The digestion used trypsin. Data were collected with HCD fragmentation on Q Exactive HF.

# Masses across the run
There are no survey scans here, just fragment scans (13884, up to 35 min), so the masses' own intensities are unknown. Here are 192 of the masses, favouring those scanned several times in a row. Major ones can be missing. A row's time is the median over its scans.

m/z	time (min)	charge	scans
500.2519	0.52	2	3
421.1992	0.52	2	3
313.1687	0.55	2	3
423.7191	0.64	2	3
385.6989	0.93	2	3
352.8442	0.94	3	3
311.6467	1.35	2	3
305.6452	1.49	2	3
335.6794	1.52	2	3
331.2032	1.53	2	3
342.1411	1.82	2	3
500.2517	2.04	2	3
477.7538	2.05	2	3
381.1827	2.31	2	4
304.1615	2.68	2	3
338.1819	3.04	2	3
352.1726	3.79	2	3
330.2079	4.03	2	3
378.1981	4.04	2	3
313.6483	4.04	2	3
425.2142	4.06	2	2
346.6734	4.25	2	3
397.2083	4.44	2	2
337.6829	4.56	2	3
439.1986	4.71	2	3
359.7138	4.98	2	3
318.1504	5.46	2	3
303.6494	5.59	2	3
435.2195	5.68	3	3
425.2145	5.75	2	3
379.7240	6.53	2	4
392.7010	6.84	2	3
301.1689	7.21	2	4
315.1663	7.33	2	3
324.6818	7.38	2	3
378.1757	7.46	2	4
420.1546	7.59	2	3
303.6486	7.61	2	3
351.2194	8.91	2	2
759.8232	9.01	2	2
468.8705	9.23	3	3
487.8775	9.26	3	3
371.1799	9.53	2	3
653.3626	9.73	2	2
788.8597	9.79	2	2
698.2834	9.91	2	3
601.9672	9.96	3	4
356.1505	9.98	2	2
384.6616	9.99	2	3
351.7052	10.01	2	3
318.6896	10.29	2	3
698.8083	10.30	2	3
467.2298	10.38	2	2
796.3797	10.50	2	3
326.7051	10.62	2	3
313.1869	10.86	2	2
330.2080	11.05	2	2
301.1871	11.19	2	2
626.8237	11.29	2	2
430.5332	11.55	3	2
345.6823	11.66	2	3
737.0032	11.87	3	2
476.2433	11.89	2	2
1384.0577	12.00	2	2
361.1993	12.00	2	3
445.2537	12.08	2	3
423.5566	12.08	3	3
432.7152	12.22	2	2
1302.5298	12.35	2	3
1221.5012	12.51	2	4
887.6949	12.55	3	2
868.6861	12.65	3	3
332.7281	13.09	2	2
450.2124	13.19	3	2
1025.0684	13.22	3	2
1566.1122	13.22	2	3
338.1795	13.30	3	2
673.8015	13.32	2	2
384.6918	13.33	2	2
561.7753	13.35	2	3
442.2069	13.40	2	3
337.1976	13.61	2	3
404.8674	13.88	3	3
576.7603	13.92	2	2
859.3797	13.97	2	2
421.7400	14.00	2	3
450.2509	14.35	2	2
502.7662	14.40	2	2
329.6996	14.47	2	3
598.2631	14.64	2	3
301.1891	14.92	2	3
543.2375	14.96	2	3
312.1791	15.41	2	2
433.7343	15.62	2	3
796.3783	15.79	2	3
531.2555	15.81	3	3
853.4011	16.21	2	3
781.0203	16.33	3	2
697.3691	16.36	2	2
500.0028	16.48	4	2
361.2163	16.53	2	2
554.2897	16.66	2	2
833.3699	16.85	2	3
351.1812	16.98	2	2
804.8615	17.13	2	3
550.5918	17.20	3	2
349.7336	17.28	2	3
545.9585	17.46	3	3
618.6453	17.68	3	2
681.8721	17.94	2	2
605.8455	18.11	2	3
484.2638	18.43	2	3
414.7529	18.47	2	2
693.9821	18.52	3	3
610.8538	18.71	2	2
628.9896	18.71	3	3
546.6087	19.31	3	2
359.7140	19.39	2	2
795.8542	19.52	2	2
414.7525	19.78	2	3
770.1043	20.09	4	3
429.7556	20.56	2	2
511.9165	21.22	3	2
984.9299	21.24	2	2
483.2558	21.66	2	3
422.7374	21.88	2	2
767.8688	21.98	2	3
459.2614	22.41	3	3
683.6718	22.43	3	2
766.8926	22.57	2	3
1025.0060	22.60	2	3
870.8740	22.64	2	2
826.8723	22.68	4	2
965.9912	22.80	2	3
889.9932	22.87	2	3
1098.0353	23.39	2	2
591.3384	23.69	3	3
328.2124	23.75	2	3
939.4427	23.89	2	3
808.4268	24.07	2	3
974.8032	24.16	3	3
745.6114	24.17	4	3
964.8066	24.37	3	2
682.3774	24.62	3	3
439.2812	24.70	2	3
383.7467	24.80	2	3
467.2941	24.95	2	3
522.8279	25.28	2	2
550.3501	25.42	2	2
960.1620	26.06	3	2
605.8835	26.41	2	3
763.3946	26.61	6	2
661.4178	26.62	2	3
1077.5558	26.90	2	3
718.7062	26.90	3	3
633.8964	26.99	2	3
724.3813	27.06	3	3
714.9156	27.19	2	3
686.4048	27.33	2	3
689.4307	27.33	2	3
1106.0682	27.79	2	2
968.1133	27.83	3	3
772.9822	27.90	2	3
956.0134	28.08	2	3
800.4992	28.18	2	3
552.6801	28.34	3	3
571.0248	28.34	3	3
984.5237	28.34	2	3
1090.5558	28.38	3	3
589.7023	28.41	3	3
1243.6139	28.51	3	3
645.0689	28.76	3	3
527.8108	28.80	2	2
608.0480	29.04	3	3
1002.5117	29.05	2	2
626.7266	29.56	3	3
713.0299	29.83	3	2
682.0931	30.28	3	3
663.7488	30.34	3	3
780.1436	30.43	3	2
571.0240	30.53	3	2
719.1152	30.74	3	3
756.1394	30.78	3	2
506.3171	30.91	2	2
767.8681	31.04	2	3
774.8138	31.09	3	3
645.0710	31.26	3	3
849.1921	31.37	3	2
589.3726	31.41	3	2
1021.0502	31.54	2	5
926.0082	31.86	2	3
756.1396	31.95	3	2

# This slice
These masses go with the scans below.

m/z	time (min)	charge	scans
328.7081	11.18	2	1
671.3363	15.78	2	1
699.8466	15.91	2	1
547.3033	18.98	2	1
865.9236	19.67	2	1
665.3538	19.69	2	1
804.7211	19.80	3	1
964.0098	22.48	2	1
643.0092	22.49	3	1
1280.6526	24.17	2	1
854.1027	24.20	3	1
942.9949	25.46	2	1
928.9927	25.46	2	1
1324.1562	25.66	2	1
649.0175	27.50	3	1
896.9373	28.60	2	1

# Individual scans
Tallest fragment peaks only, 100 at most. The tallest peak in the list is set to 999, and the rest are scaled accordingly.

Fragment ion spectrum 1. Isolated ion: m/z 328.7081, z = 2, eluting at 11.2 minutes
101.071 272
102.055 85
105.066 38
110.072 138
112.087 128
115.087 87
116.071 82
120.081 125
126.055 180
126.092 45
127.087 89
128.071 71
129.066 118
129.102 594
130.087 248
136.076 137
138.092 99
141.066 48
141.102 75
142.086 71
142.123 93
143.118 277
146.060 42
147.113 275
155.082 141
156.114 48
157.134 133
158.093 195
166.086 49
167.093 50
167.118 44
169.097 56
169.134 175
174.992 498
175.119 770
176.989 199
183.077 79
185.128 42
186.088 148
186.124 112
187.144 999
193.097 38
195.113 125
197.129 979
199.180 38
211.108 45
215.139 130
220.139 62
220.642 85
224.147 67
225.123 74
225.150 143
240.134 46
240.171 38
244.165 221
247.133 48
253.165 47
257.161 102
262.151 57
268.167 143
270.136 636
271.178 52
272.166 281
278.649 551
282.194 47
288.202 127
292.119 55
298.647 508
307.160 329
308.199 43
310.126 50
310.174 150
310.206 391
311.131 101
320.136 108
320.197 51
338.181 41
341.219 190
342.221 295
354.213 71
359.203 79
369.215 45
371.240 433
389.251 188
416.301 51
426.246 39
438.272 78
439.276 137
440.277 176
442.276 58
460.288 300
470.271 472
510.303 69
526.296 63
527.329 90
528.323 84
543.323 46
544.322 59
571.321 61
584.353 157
Explained peaks: nothing assigned
Ranked matches: none found

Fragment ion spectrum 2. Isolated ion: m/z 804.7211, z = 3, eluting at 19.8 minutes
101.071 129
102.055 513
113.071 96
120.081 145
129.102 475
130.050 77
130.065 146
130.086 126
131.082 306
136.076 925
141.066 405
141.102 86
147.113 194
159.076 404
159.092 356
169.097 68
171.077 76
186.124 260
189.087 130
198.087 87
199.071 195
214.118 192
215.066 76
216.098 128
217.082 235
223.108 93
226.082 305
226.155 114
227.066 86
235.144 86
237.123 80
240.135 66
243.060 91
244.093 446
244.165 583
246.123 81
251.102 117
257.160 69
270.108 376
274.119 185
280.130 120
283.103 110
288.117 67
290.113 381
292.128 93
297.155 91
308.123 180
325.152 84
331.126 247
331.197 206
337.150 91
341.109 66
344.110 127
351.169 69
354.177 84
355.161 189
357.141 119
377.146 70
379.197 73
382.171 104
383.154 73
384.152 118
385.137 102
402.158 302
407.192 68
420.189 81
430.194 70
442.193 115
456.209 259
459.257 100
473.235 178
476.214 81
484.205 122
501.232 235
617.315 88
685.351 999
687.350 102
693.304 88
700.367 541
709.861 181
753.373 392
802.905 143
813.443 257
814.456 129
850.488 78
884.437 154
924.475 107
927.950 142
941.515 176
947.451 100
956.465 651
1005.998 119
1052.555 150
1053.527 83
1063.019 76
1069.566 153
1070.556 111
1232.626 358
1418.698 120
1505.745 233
Explained peaks: 147.113 = y1, 244.165 = y2, 331.197 = y3, 459.257 = y4, 685.351 = y6, 813.443 = y7, 941.515 = y8, 1069.566 = y9, 1232.626 = y10, 1418.698 = y11, 709.861 = y11²⁺, 1505.745 = y12, 753.373 = y12²⁺, 802.905 = y13²⁺, 884.437 = y14²⁺, 927.950 = y15²⁺, 956.465 = y16²⁺, 1005.998 = y17²⁺, 1063.019 = y18²⁺, 159.076 = b2, 288.117 = b3, 402.158 = b4, 501.232 = b5, 129.102 = y1-H2O, 130.086 = y1-NH3, 226.155 = y2-H2O, 924.475 = y8-NH3, 947.451 = y16-H2O²⁺, 141.066 = b2-H2O, 270.108 = b3-H2O, 384.152 = b4-H2O, 385.137 = b4-NH3, 484.205 = b5-NH3, 131.082 = a2, 473.235 = a5, 186.124 = internal-NV-CO, 189.087 = internal-SE-CO, 198.087 = internal-QS-H2O, 199.071 = internal-SE-H2O, 214.118 = internal-NV, 216.098 = internal-QS, 217.082 = internal-SE, 223.108 = internal-SY-CO, 226.082 = internal-EN-H2O, 244.093 = internal-EN, 246.123 = internal-SW-CO, 251.102 = internal-SY, 257.160 = internal-QK, 274.119 = internal-SW, 290.113 = internal-GSY-H2O, 292.128 = internal-YQ, 308.123 = internal-GSY, 331.126 = internal-SEN, 337.150 = internal-PEQ-H2O, 355.161 = internal-PEQ, 407.192 = internal-VGSY, 420.189 = internal-YQQ, 430.194 = internal-SENV, 442.193 = internal-PEQS, 101.071 = imm. Q, 102.055 = imm. E, 136.076 = imm. Y, 159.092 = imm. W
Ranked matches:
1) ASENVGSYVSWYQQKPEQSPK, 75%

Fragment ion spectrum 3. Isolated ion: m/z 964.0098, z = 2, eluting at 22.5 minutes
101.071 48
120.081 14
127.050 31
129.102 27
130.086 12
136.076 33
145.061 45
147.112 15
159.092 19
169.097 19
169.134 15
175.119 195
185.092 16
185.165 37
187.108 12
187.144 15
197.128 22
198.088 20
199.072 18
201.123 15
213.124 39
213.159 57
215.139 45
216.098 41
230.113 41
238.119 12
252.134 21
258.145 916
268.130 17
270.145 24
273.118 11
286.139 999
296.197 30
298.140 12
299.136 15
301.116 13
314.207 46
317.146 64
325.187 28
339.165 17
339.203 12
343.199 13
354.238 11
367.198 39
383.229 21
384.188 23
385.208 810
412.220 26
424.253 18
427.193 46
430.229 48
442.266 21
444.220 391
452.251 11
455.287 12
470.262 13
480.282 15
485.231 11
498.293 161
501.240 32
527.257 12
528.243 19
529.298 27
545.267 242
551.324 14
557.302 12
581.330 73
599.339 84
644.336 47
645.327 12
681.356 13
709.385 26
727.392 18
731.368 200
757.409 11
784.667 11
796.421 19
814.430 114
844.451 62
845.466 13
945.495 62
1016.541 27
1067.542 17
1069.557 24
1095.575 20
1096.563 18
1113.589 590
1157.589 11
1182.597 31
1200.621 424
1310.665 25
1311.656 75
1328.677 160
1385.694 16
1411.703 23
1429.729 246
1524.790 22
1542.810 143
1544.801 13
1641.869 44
Explained peaks: 175.119 = y1, 444.220 = y4, 545.267 = y5, 644.336 = y6, 731.368 = y7, 844.451 = y8, 945.495 = y9, 1016.541 = y10, 1113.589 = y11, 557.302 = y11²⁺, 1200.621 = y12, 1328.677 = y13, 1429.729 = y14, 1542.810 = y15, 1641.869 = y16, 286.139 = b3, 385.208 = b4, 498.293 = b5, 599.339 = b6, 727.392 = b7, 814.430 = b8, 273.118 = y2-NH3, 427.193 = y4-NH3, 527.257 = y5-H2O, 528.243 = y5-NH3, 1095.575 = y11-H2O, 1096.563 = y11-NH3, 1310.665 = y13-H2O, 1311.656 = y13-NH3, 1524.790 = y15-H2O, 268.130 = b3-H2O, 367.198 = b4-H2O, 480.282 = b5-H2O, 581.330 = b6-H2O, 709.385 = b7-H2O, 796.421 = b8-H2O, 145.061 = a2, 258.145 = a3, 169.097 = internal-PA, 185.092 = internal-SP, 185.165 = internal-IV-CO, 187.108 = internal-SV, 187.144 = internal-LT-CO, 197.128 = internal-LT-H2O, 198.088 = internal-QS-H2O, 201.123 = internal-LS, 213.159 = internal-IV, 215.139 = internal-LT, 216.098 = internal-QS, 230.113 = internal-TQ, 252.134 = internal-PAT-H2O, 270.145 = internal-PAT, 296.197 = internal-VLT-H2O, 299.136 = internal-TQS-H2O, 314.207 = internal-VLT, 317.146 = internal-TQS, 325.187 = internal-LTQ-H2O, 343.199 = internal-LTQ, 383.229 = internal-PATL, 384.188 = internal-QSPA, 430.229 = internal-LTQS, 442.266 = internal-VLTQ, 470.262 = internal-PATLS, 101.071 = imm. Q
Ranked matches:
1) GDIVLTQSPATLSVTPGDR, 99%

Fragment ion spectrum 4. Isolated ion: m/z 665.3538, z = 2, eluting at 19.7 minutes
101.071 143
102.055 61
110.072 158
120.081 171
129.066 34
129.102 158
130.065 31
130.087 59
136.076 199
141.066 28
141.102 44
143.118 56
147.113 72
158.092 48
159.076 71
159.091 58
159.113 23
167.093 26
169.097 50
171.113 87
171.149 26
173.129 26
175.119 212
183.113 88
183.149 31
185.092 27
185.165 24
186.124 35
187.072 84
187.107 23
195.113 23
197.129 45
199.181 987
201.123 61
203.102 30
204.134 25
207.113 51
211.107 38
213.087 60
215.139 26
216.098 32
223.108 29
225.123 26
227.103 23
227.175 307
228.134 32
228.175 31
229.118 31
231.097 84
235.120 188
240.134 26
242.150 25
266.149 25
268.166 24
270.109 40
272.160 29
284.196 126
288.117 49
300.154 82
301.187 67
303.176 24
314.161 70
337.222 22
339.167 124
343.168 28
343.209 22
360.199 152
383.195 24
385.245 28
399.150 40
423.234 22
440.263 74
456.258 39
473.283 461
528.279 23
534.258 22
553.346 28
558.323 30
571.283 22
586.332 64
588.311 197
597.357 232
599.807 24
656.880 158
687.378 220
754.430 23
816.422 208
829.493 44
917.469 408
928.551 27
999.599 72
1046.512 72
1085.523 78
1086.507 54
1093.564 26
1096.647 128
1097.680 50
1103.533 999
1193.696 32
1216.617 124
Explained peaks: 175.119 = y1, 303.176 = y2, 360.199 = y3, 473.283 = y4, 588.311 = y5, 687.378 = y6, 816.422 = y7, 917.469 = y8, 1046.512 = y9, 1103.533 = y10, 1216.617 = y11, 227.175 = b2, 284.196 = b3, 158.092 = y1-NH3, 456.258 = y4-NH3, 571.283 = y5-NH3, 1085.523 = y10-H2O, 1086.507 = y10-NH3, 599.807 = y11-H2O²⁺, 199.181 = a2, 143.118 = internal-LG-CO, 159.076 = internal-GE-CO, 171.113 = internal-LG, 187.072 = internal-GE, 201.123 = internal-EV-CO, 203.102 = internal-ET-CO, 211.107 = internal-EV-H2O, 213.087 = internal-ET-H2O, 229.118 = internal-EV, 231.097 = internal-ET, 270.109 = internal-GET-H2O, 288.117 = internal-GET, 300.154 = internal-LGE, 101.071 = imm. Q, 102.055 = imm. E
Ranked matches:
1) ILGETEVDLGQR, 99%

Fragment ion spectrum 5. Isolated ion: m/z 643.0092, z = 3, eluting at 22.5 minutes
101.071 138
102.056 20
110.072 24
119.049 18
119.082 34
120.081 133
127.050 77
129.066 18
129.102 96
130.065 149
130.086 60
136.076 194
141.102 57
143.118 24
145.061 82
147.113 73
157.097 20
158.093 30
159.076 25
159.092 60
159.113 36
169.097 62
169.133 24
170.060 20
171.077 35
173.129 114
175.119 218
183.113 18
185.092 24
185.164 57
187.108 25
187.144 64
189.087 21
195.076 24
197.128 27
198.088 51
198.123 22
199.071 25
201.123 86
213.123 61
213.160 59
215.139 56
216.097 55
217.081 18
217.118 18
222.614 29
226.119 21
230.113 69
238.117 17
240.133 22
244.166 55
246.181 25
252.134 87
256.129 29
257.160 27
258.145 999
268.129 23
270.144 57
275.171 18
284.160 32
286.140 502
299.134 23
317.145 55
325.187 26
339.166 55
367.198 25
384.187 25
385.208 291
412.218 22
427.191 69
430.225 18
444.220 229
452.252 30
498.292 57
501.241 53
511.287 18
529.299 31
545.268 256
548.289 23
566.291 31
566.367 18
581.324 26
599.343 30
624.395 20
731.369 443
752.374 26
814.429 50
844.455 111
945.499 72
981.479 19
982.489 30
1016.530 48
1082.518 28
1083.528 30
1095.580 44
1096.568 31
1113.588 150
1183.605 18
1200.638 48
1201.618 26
Same neutral mass as scan 3, in a different charge state and at about the same time. Shared peaks include scan 3's y1, y4, y5, y7, y8, y9, y10 and y11.
Explained peaks: 175.119 = y1, 444.220 = y4, 222.614 = y4²⁺, 545.268 = y5, 731.369 = y7, 844.455 = y8, 945.499 = y9, 1016.530 = y10, 1113.588 = y11, 286.140 = b3, 385.208 = b4, 498.292 = b5, 599.343 = b6, 814.429 = b8, 158.093 = y1-NH3, 427.191 = y4-NH3, 1095.580 = y11-H2O, 1096.568 = y11-NH3, 548.289 = y11-H2O²⁺, 1183.605 = y12-NH3, 268.129 = b3-H2O, 367.198 = b4-H2O, 581.324 = b6-H2O, 145.061 = a2, 258.145 = a3, 141.102 = internal-PA-CO, 157.097 = internal-SP-CO, 159.113 = internal-SV-CO, 169.097 = internal-PA, 173.129 = internal-LS-CO, 183.113 = internal-LS-H2O, 185.092 = internal-SP, 185.164 = internal-IV-CO, 187.108 = internal-SV, 187.144 = internal-LT-CO, 197.128 = internal-LT-H2O, 198.088 = internal-QS-H2O, 201.123 = internal-LS, 213.160 = internal-IV, 215.139 = internal-LT, 216.097 = internal-QS, 230.113 = internal-TQ, 238.117 = internal-SPA-H2O, 252.134 = internal-PAT-H2O, 256.129 = internal-SPA, 270.144 = internal-PAT, 299.134 = internal-TQS-H2O, 317.145 = internal-TQS, 384.187 = internal-QSPA, 101.071 = imm. Q
Ranked matches:
1) GDIVLTQSPATLSVTPGDR, 99%

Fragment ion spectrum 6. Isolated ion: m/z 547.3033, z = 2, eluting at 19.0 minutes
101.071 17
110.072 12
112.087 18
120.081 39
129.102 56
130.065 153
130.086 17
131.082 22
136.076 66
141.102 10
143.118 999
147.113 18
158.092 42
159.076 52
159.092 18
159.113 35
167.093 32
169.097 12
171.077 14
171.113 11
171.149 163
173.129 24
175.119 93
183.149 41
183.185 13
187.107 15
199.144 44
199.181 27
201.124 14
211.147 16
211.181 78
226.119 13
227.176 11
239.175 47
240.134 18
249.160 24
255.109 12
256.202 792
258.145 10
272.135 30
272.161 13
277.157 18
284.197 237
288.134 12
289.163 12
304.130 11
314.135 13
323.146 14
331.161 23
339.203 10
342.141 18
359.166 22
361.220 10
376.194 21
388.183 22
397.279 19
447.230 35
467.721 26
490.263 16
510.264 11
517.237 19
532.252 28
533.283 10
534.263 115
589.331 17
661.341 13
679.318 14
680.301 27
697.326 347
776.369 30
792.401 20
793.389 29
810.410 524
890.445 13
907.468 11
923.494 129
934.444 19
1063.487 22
Explained peaks: 175.119 = y1, 289.163 = y2, 376.194 = y3, 447.230 = y4, 534.263 = y5, 697.326 = y6, 810.410 = y7, 923.494 = y8, 171.113 = b1, 284.197 = b2, 397.279 = b3, 158.092 = y1-NH3, 272.135 = y2-NH3, 359.166 = y3-NH3, 517.237 = y5-NH3, 679.318 = y6-H2O, 680.301 = y6-NH3, 792.401 = y7-H2O, 793.389 = y7-NH3, 143.118 = a1, 256.202 = a2, 131.082 = internal-SA-CO, 159.076 = internal-SA, 199.181 = internal-LI-CO, 227.176 = internal-LI, 249.160 = internal-IY-CO, 277.157 = internal-IY, 112.087 = imm. R-NH3, 136.076 = imm. Y
Ranked matches:
1) [Carbamidomethyl]-LLIYSASNR, 85%

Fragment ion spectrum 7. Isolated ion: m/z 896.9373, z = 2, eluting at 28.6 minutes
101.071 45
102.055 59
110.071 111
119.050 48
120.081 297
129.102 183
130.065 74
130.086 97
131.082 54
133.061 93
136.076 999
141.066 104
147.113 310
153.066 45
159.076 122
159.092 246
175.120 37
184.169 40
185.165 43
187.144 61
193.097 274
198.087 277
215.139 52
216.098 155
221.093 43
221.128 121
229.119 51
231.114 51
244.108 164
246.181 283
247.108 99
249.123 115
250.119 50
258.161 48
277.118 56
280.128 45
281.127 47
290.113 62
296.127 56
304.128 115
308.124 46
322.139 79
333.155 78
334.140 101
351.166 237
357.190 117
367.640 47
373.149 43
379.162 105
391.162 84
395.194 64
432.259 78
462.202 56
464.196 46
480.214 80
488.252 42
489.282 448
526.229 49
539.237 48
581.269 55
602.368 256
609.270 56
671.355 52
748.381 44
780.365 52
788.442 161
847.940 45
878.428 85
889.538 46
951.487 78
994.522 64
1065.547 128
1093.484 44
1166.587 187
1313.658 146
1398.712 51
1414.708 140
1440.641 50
Explained peaks: 147.113 = y1, 246.181 = y2, 432.259 = y3, 489.282 = y4, 602.368 = y5, 788.442 = y6, 1065.547 = y8, 1166.587 = y9, 1313.658 = y10, 1414.708 = y11, 159.076 = b2, 216.098 = b3, 379.162 = b4, 480.214 = b5, 129.102 = y1-H2O, 130.086 = y1-NH3, 141.066 = b2-H2O, 198.087 = b3-H2O, 462.202 = b5-H2O, 609.270 = b6-H2O, 131.082 = a2, 351.166 = a4, 193.097 = internal-GY-CO, 221.093 = internal-GY, 221.128 = internal-TF-CO, 231.114 = internal-TF-H2O, 244.108 = internal-GW, 249.123 = internal-TF, 290.113 = internal-SGY-H2O, 304.128 = internal-GYT-H2O, 308.124 = internal-SGY, 322.139 = internal-GYT, 357.190 = internal-WLG, 464.196 = internal-NYW, 526.229 = internal-FTNY, 120.081 = imm. F, 136.076 = imm. Y, 159.092 = imm. W
Ranked matches:
1) ASGYTFTNYWLGWVK, 99%

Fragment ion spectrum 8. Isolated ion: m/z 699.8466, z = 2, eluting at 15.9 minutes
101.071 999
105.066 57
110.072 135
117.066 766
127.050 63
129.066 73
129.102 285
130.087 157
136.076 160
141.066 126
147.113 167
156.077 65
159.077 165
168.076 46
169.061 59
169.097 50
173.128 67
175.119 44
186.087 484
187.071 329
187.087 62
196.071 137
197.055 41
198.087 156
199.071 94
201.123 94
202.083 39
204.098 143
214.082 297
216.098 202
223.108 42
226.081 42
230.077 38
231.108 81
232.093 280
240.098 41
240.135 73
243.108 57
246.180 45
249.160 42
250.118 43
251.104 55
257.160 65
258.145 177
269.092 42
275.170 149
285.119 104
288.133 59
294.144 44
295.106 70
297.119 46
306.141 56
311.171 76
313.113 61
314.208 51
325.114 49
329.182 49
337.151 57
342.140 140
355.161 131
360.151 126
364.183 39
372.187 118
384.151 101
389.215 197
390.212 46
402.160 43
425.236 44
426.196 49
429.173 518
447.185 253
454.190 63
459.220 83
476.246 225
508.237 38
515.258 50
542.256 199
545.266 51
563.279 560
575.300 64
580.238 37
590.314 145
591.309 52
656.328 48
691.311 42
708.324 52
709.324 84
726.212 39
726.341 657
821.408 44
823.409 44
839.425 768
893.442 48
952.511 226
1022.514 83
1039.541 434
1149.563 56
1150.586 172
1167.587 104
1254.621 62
Explained peaks: 147.113 = y1, 275.170 = y2, 389.215 = y3, 476.246 = y4, 563.279 = y5, 726.341 = y6, 839.425 = y7, 952.511 = y8, 1039.541 = y9, 1254.621 = y11, 232.093 = b2, 360.151 = b3, 447.185 = b4, 129.102 = y1-H2O, 130.087 = y1-NH3, 257.160 = y2-H2O, 258.145 = y2-NH3, 372.187 = y3-NH3, 459.220 = y4-NH3, 545.266 = y5-H2O, 708.324 = y6-H2O, 355.161 = y6-NH3²⁺, 821.408 = y7-H2O, 1022.514 = y9-NH3, 575.300 = y10-H2O²⁺, 214.082 = b2-H2O, 342.140 = b3-H2O, 429.173 = b4-H2O, 542.256 = b5-H2O, 656.328 = b6-NH3, 117.066 = a1, 204.098 = a2, 173.128 = internal-SL-CO, 198.087 = internal-SQ-H2O, 201.123 = internal-SL, 202.083 = internal-SN, 216.098 = internal-SQ, 223.108 = internal-YS-CO, 243.108 = internal-NQ, 251.104 = internal-YS, 311.171 = internal-QSL-H2O, 314.208 = internal-SLL, 329.182 = internal-QSL, 101.071 = imm. Q, 136.076 = imm. Y
Ranked matches:
1) [Carbamidomethyl]-SSQSLLYSSNQK, 90%

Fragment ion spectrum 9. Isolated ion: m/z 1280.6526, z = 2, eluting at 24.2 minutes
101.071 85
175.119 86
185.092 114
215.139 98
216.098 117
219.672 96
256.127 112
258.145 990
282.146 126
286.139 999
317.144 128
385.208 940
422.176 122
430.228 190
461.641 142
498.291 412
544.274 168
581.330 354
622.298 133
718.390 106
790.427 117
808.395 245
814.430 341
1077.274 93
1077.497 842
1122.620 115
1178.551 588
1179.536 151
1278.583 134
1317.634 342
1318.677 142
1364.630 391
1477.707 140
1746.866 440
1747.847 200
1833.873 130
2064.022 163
Explained peaks: 175.119 = y1, 422.176 = y3, 622.298 = y5, 808.395 = y7, 1077.497 = y10, 1178.551 = y11, 1364.630 = y13, 1477.707 = y14, 1746.866 = y17, 1833.873 = y18, 286.139 = b3, 385.208 = b4, 498.291 = b5, 814.430 = b8, 581.330 = b6-H2O, 258.145 = a3, 185.092 = internal-SP, 215.139 = internal-LT, 216.098 = internal-QS, 256.127 = internal-SPA, 317.144 = internal-TQS, 430.228 = internal-LTQS, 101.071 = imm. Q
Ranked matches:
1) GDIVLTQSPATLSVTPGDSVSLSC[Carbamidomethyl]R, 99%

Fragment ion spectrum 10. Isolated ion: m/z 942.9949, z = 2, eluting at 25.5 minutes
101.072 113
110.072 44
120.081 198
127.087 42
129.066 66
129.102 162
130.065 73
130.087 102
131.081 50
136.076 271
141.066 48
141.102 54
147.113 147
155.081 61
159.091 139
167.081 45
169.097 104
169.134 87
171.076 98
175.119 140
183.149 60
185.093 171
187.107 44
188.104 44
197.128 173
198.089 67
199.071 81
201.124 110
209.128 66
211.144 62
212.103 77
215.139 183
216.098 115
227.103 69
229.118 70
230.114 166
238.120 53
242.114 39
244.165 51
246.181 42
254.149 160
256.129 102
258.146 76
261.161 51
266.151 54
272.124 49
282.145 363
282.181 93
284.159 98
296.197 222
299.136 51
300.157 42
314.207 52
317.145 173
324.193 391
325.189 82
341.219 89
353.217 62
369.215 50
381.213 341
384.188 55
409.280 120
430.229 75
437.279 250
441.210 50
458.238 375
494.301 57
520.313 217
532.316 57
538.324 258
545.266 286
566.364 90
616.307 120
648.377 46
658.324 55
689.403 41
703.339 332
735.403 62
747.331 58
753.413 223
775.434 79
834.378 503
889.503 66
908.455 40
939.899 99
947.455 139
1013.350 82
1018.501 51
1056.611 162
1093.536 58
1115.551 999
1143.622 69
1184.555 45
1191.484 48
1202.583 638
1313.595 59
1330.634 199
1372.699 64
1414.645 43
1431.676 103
Explained peaks: 147.113 = y1, 430.229 = y4, 545.266 = y5, 616.307 = y6, 703.339 = y7, 834.378 = y8, 947.455 = y9, 1018.501 = y10, 1115.551 = y11, 1202.583 = y12, 1330.634 = y13, 1431.676 = y14, 341.219 = b3, 129.102 = y1-H2O, 130.087 = y1-NH3, 258.146 = y2-H2O, 1184.555 = y12-H2O, 1313.595 = y13-NH3, 1414.645 = y14-NH3, 324.193 = b3-NH3, 437.279 = b4-NH3, 538.324 = b5-NH3, 753.413 = b7-NH3, 101.072 = a1, 127.087 = internal-PG-CO, 141.102 = internal-PA-CO, 155.081 = internal-PG, 167.081 = internal-SP-H2O, 169.097 = internal-PA, 185.093 = internal-SP, 188.104 = internal-QS-CO, 197.128 = internal-LT-H2O, 198.089 = internal-QS-H2O, 212.103 = internal-TQ-H2O, 215.139 = internal-LT, 216.098 = internal-QS, 230.114 = internal-TQ, 238.120 = internal-SPA-H2O, 256.129 = internal-SPA, 282.181 = internal-PAI, 296.197 = internal-VLT-H2O, 314.207 = internal-VLT, 369.215 = internal-SPAI, 384.188 = internal-QSPA
Ranked matches:
1) QIVLTQSPAIMSAS[Formyl]PGEK, 60%
2) QIVLTQSPALMSAS[Formyl]PGEK, 25%
I/L variants: identical fragment masses.

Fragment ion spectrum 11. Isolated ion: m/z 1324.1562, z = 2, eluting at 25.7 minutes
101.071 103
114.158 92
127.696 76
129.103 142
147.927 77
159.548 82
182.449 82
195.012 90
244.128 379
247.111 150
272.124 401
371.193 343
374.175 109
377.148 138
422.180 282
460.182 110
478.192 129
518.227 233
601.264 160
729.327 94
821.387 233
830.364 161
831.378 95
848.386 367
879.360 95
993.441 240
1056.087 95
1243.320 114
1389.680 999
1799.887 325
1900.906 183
Explained peaks: 422.180 = y3, 821.387 = y7, 993.441 = y9, 1389.680 = y13, 272.124 = b2, 371.193 = b3, 518.227 = b4, 848.386 = b7, 601.264 = b5-H2O, 729.327 = b6-H2O, 830.364 = b7-H2O, 244.128 = a2, 247.111 = internal-VM[Oxidation], 377.148 = internal-M[Oxidation]TQ, 101.071 = imm. Q
Ranked matches:
1) [Carbamyl]-DIVM[Oxidation]TQTPLSLPVSLGDQASISC[Carbamidomethyl]R, 40%

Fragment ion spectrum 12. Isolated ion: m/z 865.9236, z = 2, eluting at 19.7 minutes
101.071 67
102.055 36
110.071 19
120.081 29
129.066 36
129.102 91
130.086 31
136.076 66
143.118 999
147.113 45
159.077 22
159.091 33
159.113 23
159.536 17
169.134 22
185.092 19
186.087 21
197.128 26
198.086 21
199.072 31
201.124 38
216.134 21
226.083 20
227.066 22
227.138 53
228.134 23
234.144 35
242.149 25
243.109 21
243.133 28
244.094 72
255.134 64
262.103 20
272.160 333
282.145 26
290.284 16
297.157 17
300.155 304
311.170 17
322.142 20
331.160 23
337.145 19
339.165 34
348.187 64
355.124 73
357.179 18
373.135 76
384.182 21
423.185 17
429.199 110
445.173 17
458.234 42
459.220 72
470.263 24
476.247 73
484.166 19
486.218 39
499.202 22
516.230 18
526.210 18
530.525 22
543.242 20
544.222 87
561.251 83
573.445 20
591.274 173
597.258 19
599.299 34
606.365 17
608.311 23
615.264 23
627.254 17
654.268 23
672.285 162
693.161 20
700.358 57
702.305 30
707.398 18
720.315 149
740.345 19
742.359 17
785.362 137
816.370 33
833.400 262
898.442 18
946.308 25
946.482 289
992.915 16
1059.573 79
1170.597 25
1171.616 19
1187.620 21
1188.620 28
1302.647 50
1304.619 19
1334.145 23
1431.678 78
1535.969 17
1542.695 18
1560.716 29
Explained peaks: 147.113 = y1, 234.144 = y2, 348.187 = y3, 476.247 = y4, 591.274 = y5, 720.315 = y6, 833.400 = y7, 946.482 = y8, 1059.573 = y9, 1187.620 = y10, 1302.647 = y11, 1431.678 = y12, 1560.716 = y13, 300.155 = b2, 429.199 = b3, 544.222 = b4, 672.285 = b5, 785.362 = b6, 898.442 = b7, 129.102 = y1-H2O, 130.086 = y1-NH3, 216.134 = y2-H2O, 331.160 = y3-NH3, 458.234 = y4-H2O, 459.220 = y4-NH3, 702.305 = y6-H2O, 816.370 = y7-NH3, 1170.597 = y10-NH3, 282.145 = b2-H2O, 526.210 = b4-H2O, 654.268 = b5-H2O, 143.118 = a1, 272.160 = a2, 516.230 = a4, 242.149 = internal-QI, 243.109 = internal-QN, 243.133 = internal-LE, 244.094 = internal-DQ, 355.124 = internal-EDQ-H2O, 357.179 = internal-DQI, 373.135 = internal-EDQ, 470.263 = internal-DQII, 486.218 = internal-EDQI, 101.071 = imm. Q, 102.055 = imm. E, 1188.620 = y10 13C
Ranked matches:
1) [Carbamidomethyl]-LEEDQIILEDQNSK, 80%
2) LE[Carbamidomethyl]EDQIILEDQNSK, 10%
Localization is not certain.

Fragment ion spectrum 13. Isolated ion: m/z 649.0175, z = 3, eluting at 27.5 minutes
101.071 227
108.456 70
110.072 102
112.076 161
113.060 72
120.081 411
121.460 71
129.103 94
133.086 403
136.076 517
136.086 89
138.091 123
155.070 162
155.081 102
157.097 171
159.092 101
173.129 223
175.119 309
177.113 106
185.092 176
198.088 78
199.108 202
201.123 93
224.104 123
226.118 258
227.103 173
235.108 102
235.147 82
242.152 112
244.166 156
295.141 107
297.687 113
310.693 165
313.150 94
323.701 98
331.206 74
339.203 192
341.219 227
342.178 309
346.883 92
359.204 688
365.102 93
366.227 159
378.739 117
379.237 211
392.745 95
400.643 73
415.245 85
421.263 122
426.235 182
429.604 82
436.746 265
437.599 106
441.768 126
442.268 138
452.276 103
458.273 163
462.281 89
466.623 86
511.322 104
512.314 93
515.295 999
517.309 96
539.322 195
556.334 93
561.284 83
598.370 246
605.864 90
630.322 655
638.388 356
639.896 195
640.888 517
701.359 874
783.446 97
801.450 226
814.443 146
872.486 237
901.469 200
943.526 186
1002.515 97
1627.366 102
Explained peaks: 175.119 = y1, 359.204 = y3, 458.273 = y4, 515.295 = y5, 630.322 = y6, 701.359 = y7, 814.443 = y8, 901.469 = y9, 1002.515 = y10, 185.092 = b2, 313.150 = b3, 426.235 = b4, 539.322 = b5, 638.388 = b6, 801.450 = b7, 872.486 = b8, 943.526 = b9, 342.178 = y3-NH3, 295.141 = b3-H2O, 783.446 = b7-H2O, 157.097 = a2, 511.322 = a5, 173.129 = internal-SL-CO, 201.123 = internal-SL, 226.118 = internal-PQ, 235.108 = internal-YA, 242.152 = internal-QL, 339.203 = internal-PQL, 101.071 = imm. Q, 136.076 = imm. Y
Ranked matches:
1) SPQLLVYAATSLADGVPSR, 75%

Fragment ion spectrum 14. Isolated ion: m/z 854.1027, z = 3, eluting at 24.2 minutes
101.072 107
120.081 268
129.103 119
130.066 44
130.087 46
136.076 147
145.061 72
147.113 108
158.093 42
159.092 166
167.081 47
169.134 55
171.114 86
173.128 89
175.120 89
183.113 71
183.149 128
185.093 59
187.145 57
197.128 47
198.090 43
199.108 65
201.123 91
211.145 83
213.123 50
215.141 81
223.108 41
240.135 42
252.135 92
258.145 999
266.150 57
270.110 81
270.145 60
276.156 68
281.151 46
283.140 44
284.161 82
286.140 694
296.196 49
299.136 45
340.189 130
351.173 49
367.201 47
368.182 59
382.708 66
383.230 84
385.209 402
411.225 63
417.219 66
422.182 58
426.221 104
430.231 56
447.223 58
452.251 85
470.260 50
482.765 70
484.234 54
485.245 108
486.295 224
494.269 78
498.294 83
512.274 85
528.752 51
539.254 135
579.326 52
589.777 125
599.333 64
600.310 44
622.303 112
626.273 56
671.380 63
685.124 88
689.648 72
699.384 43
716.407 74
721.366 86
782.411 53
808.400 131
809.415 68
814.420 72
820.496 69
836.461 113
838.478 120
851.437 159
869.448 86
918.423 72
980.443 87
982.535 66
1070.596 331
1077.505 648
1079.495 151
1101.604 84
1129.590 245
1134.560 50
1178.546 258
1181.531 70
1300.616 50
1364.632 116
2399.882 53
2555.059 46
Same neutral mass as scan 9, at another charge and at about the same time. Recurring here: scan 9's b8, y1, y3, y5, y7, y10, y11 and y13.
Explained peaks: 175.120 = y1, 422.182 = y3, 622.303 = y5, 721.366 = y6, 808.400 = y7, 980.443 = y9, 1077.505 = y10, 539.254 = y10²⁺, 1178.546 = y11, 589.777 = y11²⁺, 1364.632 = y13, 286.140 = b3, 385.209 = b4, 498.294 = b5, 599.333 = b6, 814.420 = b8, 982.535 = b10, 158.093 = y1-NH3, 1129.590 = y22-NH3²⁺, 367.201 = b4-H2O, 145.061 = a2, 258.145 = a3, 167.081 = internal-SP-H2O, 171.114 = internal-TP-CO, 173.128 = internal-LS-CO, 183.113 = internal-LS-H2O, 185.093 = internal-SP, 187.145 = internal-LT-CO, 197.128 = internal-LT-H2O, 199.108 = internal-TP, 201.123 = internal-LS, 215.141 = internal-LT, 252.135 = internal-PAT-H2O, 270.110 = internal-PGD, 270.145 = internal-PAT, 383.230 = internal-PATL, 430.231 = internal-LTQS, 470.260 = internal-PATLS, 101.072 = imm. Q
Ranked matches:
1) GDIVLTQSPATLSVTPGDSVSLSC[Carbamidomethyl]R, 99%

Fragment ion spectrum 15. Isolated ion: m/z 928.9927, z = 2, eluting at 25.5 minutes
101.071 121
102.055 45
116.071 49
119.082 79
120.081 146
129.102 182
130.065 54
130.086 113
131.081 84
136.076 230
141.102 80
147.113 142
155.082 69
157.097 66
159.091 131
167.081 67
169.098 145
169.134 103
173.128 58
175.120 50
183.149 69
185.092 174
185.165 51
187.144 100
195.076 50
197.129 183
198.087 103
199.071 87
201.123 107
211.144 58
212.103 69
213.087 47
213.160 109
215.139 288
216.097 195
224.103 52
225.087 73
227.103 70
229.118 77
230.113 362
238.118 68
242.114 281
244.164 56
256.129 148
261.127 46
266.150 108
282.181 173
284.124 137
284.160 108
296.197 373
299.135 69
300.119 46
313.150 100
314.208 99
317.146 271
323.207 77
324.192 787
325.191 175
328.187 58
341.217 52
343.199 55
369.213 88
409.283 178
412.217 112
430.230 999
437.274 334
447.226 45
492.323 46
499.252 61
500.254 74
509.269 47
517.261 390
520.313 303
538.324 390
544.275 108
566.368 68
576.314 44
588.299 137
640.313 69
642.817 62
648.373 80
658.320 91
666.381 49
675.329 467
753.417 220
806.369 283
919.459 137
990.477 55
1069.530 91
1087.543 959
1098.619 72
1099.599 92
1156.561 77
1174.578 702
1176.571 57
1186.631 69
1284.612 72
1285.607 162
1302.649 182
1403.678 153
Explained peaks: 147.113 = y1, 430.230 = y4, 517.261 = y5, 588.299 = y6, 675.329 = y7, 806.369 = y8, 919.459 = y9, 1087.543 = y11, 544.275 = y11²⁺, 1174.578 = y12, 1403.678 = y14, 341.217 = b3, 129.102 = y1-H2O, 130.086 = y1-NH3, 412.217 = y4-H2O, 499.252 = y5-H2O, 1069.530 = y11-H2O, 1156.561 = y12-H2O, 1284.612 = y13-H2O, 1285.607 = y13-NH3, 642.817 = y13-H2O²⁺, 323.207 = b3-H2O, 324.192 = b3-NH3, 437.274 = b4-NH3, 538.324 = b5-NH3, 666.381 = b6-NH3, 753.417 = b7-NH3, 101.071 = a1, 141.102 = internal-PA-CO, 155.082 = internal-PG, 157.097 = internal-SP-CO, 167.081 = internal-SP-H2O, 169.098 = internal-PA, 185.092 = internal-SP, 185.165 = internal-IV-CO, 187.144 = internal-LT-CO, 197.129 = internal-LT-H2O, 198.087 = internal-QS-H2O, 212.103 = internal-TQ-H2O, 213.160 = internal-IV, 215.139 = internal-LT, 216.097 = internal-QS, 224.103 = internal-SPG-H2O, 230.113 = internal-TQ, 238.118 = internal-SPA-H2O, 242.114 = internal-SPG, 256.129 = internal-SPA, 282.181 = internal-PAI, 284.124 = internal-PGE, 296.197 = internal-VLT-H2O, 299.135 = internal-TQS-H2O, 313.150 = internal-QSP, 314.208 = internal-VLT, 317.146 = internal-TQS, 343.199 = internal-LTQ, 369.213 = internal-SPAI, 500.254 = internal-PAIMS, 102.055 = imm. E
Ranked matches:
1) QIVLTQSPAIMSASPGEK, 60%
2) QIVLTQSPALMSASPGEK, 35%
I/L variants: identical fragment masses.

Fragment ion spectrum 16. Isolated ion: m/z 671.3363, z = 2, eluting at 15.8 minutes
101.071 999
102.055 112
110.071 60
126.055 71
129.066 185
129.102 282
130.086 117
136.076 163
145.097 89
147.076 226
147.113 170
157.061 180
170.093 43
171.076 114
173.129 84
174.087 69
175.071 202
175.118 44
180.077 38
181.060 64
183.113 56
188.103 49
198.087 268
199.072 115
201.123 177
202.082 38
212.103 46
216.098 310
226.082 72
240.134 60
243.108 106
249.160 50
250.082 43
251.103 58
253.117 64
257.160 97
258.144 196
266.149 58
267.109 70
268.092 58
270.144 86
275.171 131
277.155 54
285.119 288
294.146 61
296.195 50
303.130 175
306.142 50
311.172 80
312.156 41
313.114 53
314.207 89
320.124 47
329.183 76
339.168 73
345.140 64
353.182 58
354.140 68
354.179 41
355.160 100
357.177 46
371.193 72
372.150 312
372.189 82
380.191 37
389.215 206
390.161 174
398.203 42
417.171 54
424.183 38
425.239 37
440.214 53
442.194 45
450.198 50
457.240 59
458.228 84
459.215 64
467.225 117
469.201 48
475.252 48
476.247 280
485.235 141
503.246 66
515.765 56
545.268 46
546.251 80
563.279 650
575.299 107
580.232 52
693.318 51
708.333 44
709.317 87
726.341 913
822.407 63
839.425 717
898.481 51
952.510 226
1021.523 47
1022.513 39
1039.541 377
Relative to scan 8, the neutral mass is about 57.02 Da lighter. The peaks in common include scan 8's y2, y3, y4, y5, y6, y7, y8 and y9. Shifted by that mass: that scan's b2 to 175.071, b3 to 303.130, b4 to 390.161.
Explained peaks: 147.113 = y1, 275.171 = y2, 389.215 = y3, 476.247 = y4, 563.279 = y5, 726.341 = y6, 839.425 = y7, 952.510 = y8, 1039.541 = y9, 175.071 = b2, 303.130 = b3, 390.161 = b4, 503.246 = b5, 129.102 = y1-H2O, 130.086 = y1-NH3, 257.160 = y2-H2O, 258.144 = y2-NH3, 372.189 = y3-NH3, 459.215 = y4-NH3, 545.268 = y5-H2O, 546.251 = y5-NH3, 708.333 = y6-H2O, 709.317 = y6-NH3, 355.160 = y6-NH3²⁺, 1021.523 = y9-H2O, 1022.513 = y9-NH3, 575.299 = y10-H2O²⁺, 157.061 = b2-H2O, 285.119 = b3-H2O, 372.150 = b4-H2O, 485.235 = b5-H2O, 147.076 = a2, 475.252 = a5, 173.129 = internal-SL-CO, 174.087 = internal-SN-CO, 183.113 = internal-SL-H2O, 188.103 = internal-SQ-CO, 198.087 = internal-SQ-H2O, 201.123 = internal-SL, 202.082 = internal-SN, 216.098 = internal-SQ, 243.108 = internal-NQ, 249.160 = internal-LY-CO, 251.103 = internal-YS, 277.155 = internal-LY, 296.195 = internal-SLL-H2O, 311.172 = internal-QSL-H2O, 314.207 = internal-SLL, 329.183 = internal-QSL, 417.171 = internal-SSNQ, 101.071 = imm. Q, 136.076 = imm. Y
Ranked matches:
1) SSQSLLYSSNQK, 99%

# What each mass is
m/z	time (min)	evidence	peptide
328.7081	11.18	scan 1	unknown
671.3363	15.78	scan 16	SSQSLLYSSNQK
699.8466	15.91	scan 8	[Carbamidomethyl]-SSQSLLYSSNQK
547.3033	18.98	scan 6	[Carbamidomethyl]-LLIYSASNR
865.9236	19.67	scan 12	[Carbamidomethyl]-LEEDQIILEDQNSK (site uncertain)
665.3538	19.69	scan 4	ILGETEVDLGQR
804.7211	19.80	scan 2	ASENVGSYVSWYQQKPEQSPK (uncertain)
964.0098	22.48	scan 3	GDIVLTQSPATLSVTPGDR
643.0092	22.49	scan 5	GDIVLTQSPATLSVTPGDR
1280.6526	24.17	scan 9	GDIVLTQSPATLSVTPGDSVSLSC[Carbamidomethyl]R
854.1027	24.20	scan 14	GDIVLTQSPATLSVTPGDSVSLSC[Carbamidomethyl]R
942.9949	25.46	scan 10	QIVLTQSPAIMSAS[Formyl]PGEK (I or L uncertain)
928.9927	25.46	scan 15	QIVLTQSPAIMSASPGEK (I or L uncertain)
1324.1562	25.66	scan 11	[Carbamyl]-DIVM[Oxidation]TQTPLSLPVSLGDQASISC[Carbamidomethyl]R (only a guess)
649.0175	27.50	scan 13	SPQLLVYAATSLADGVPSR (uncertain)
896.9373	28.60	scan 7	ASGYTFTNYWLGWVK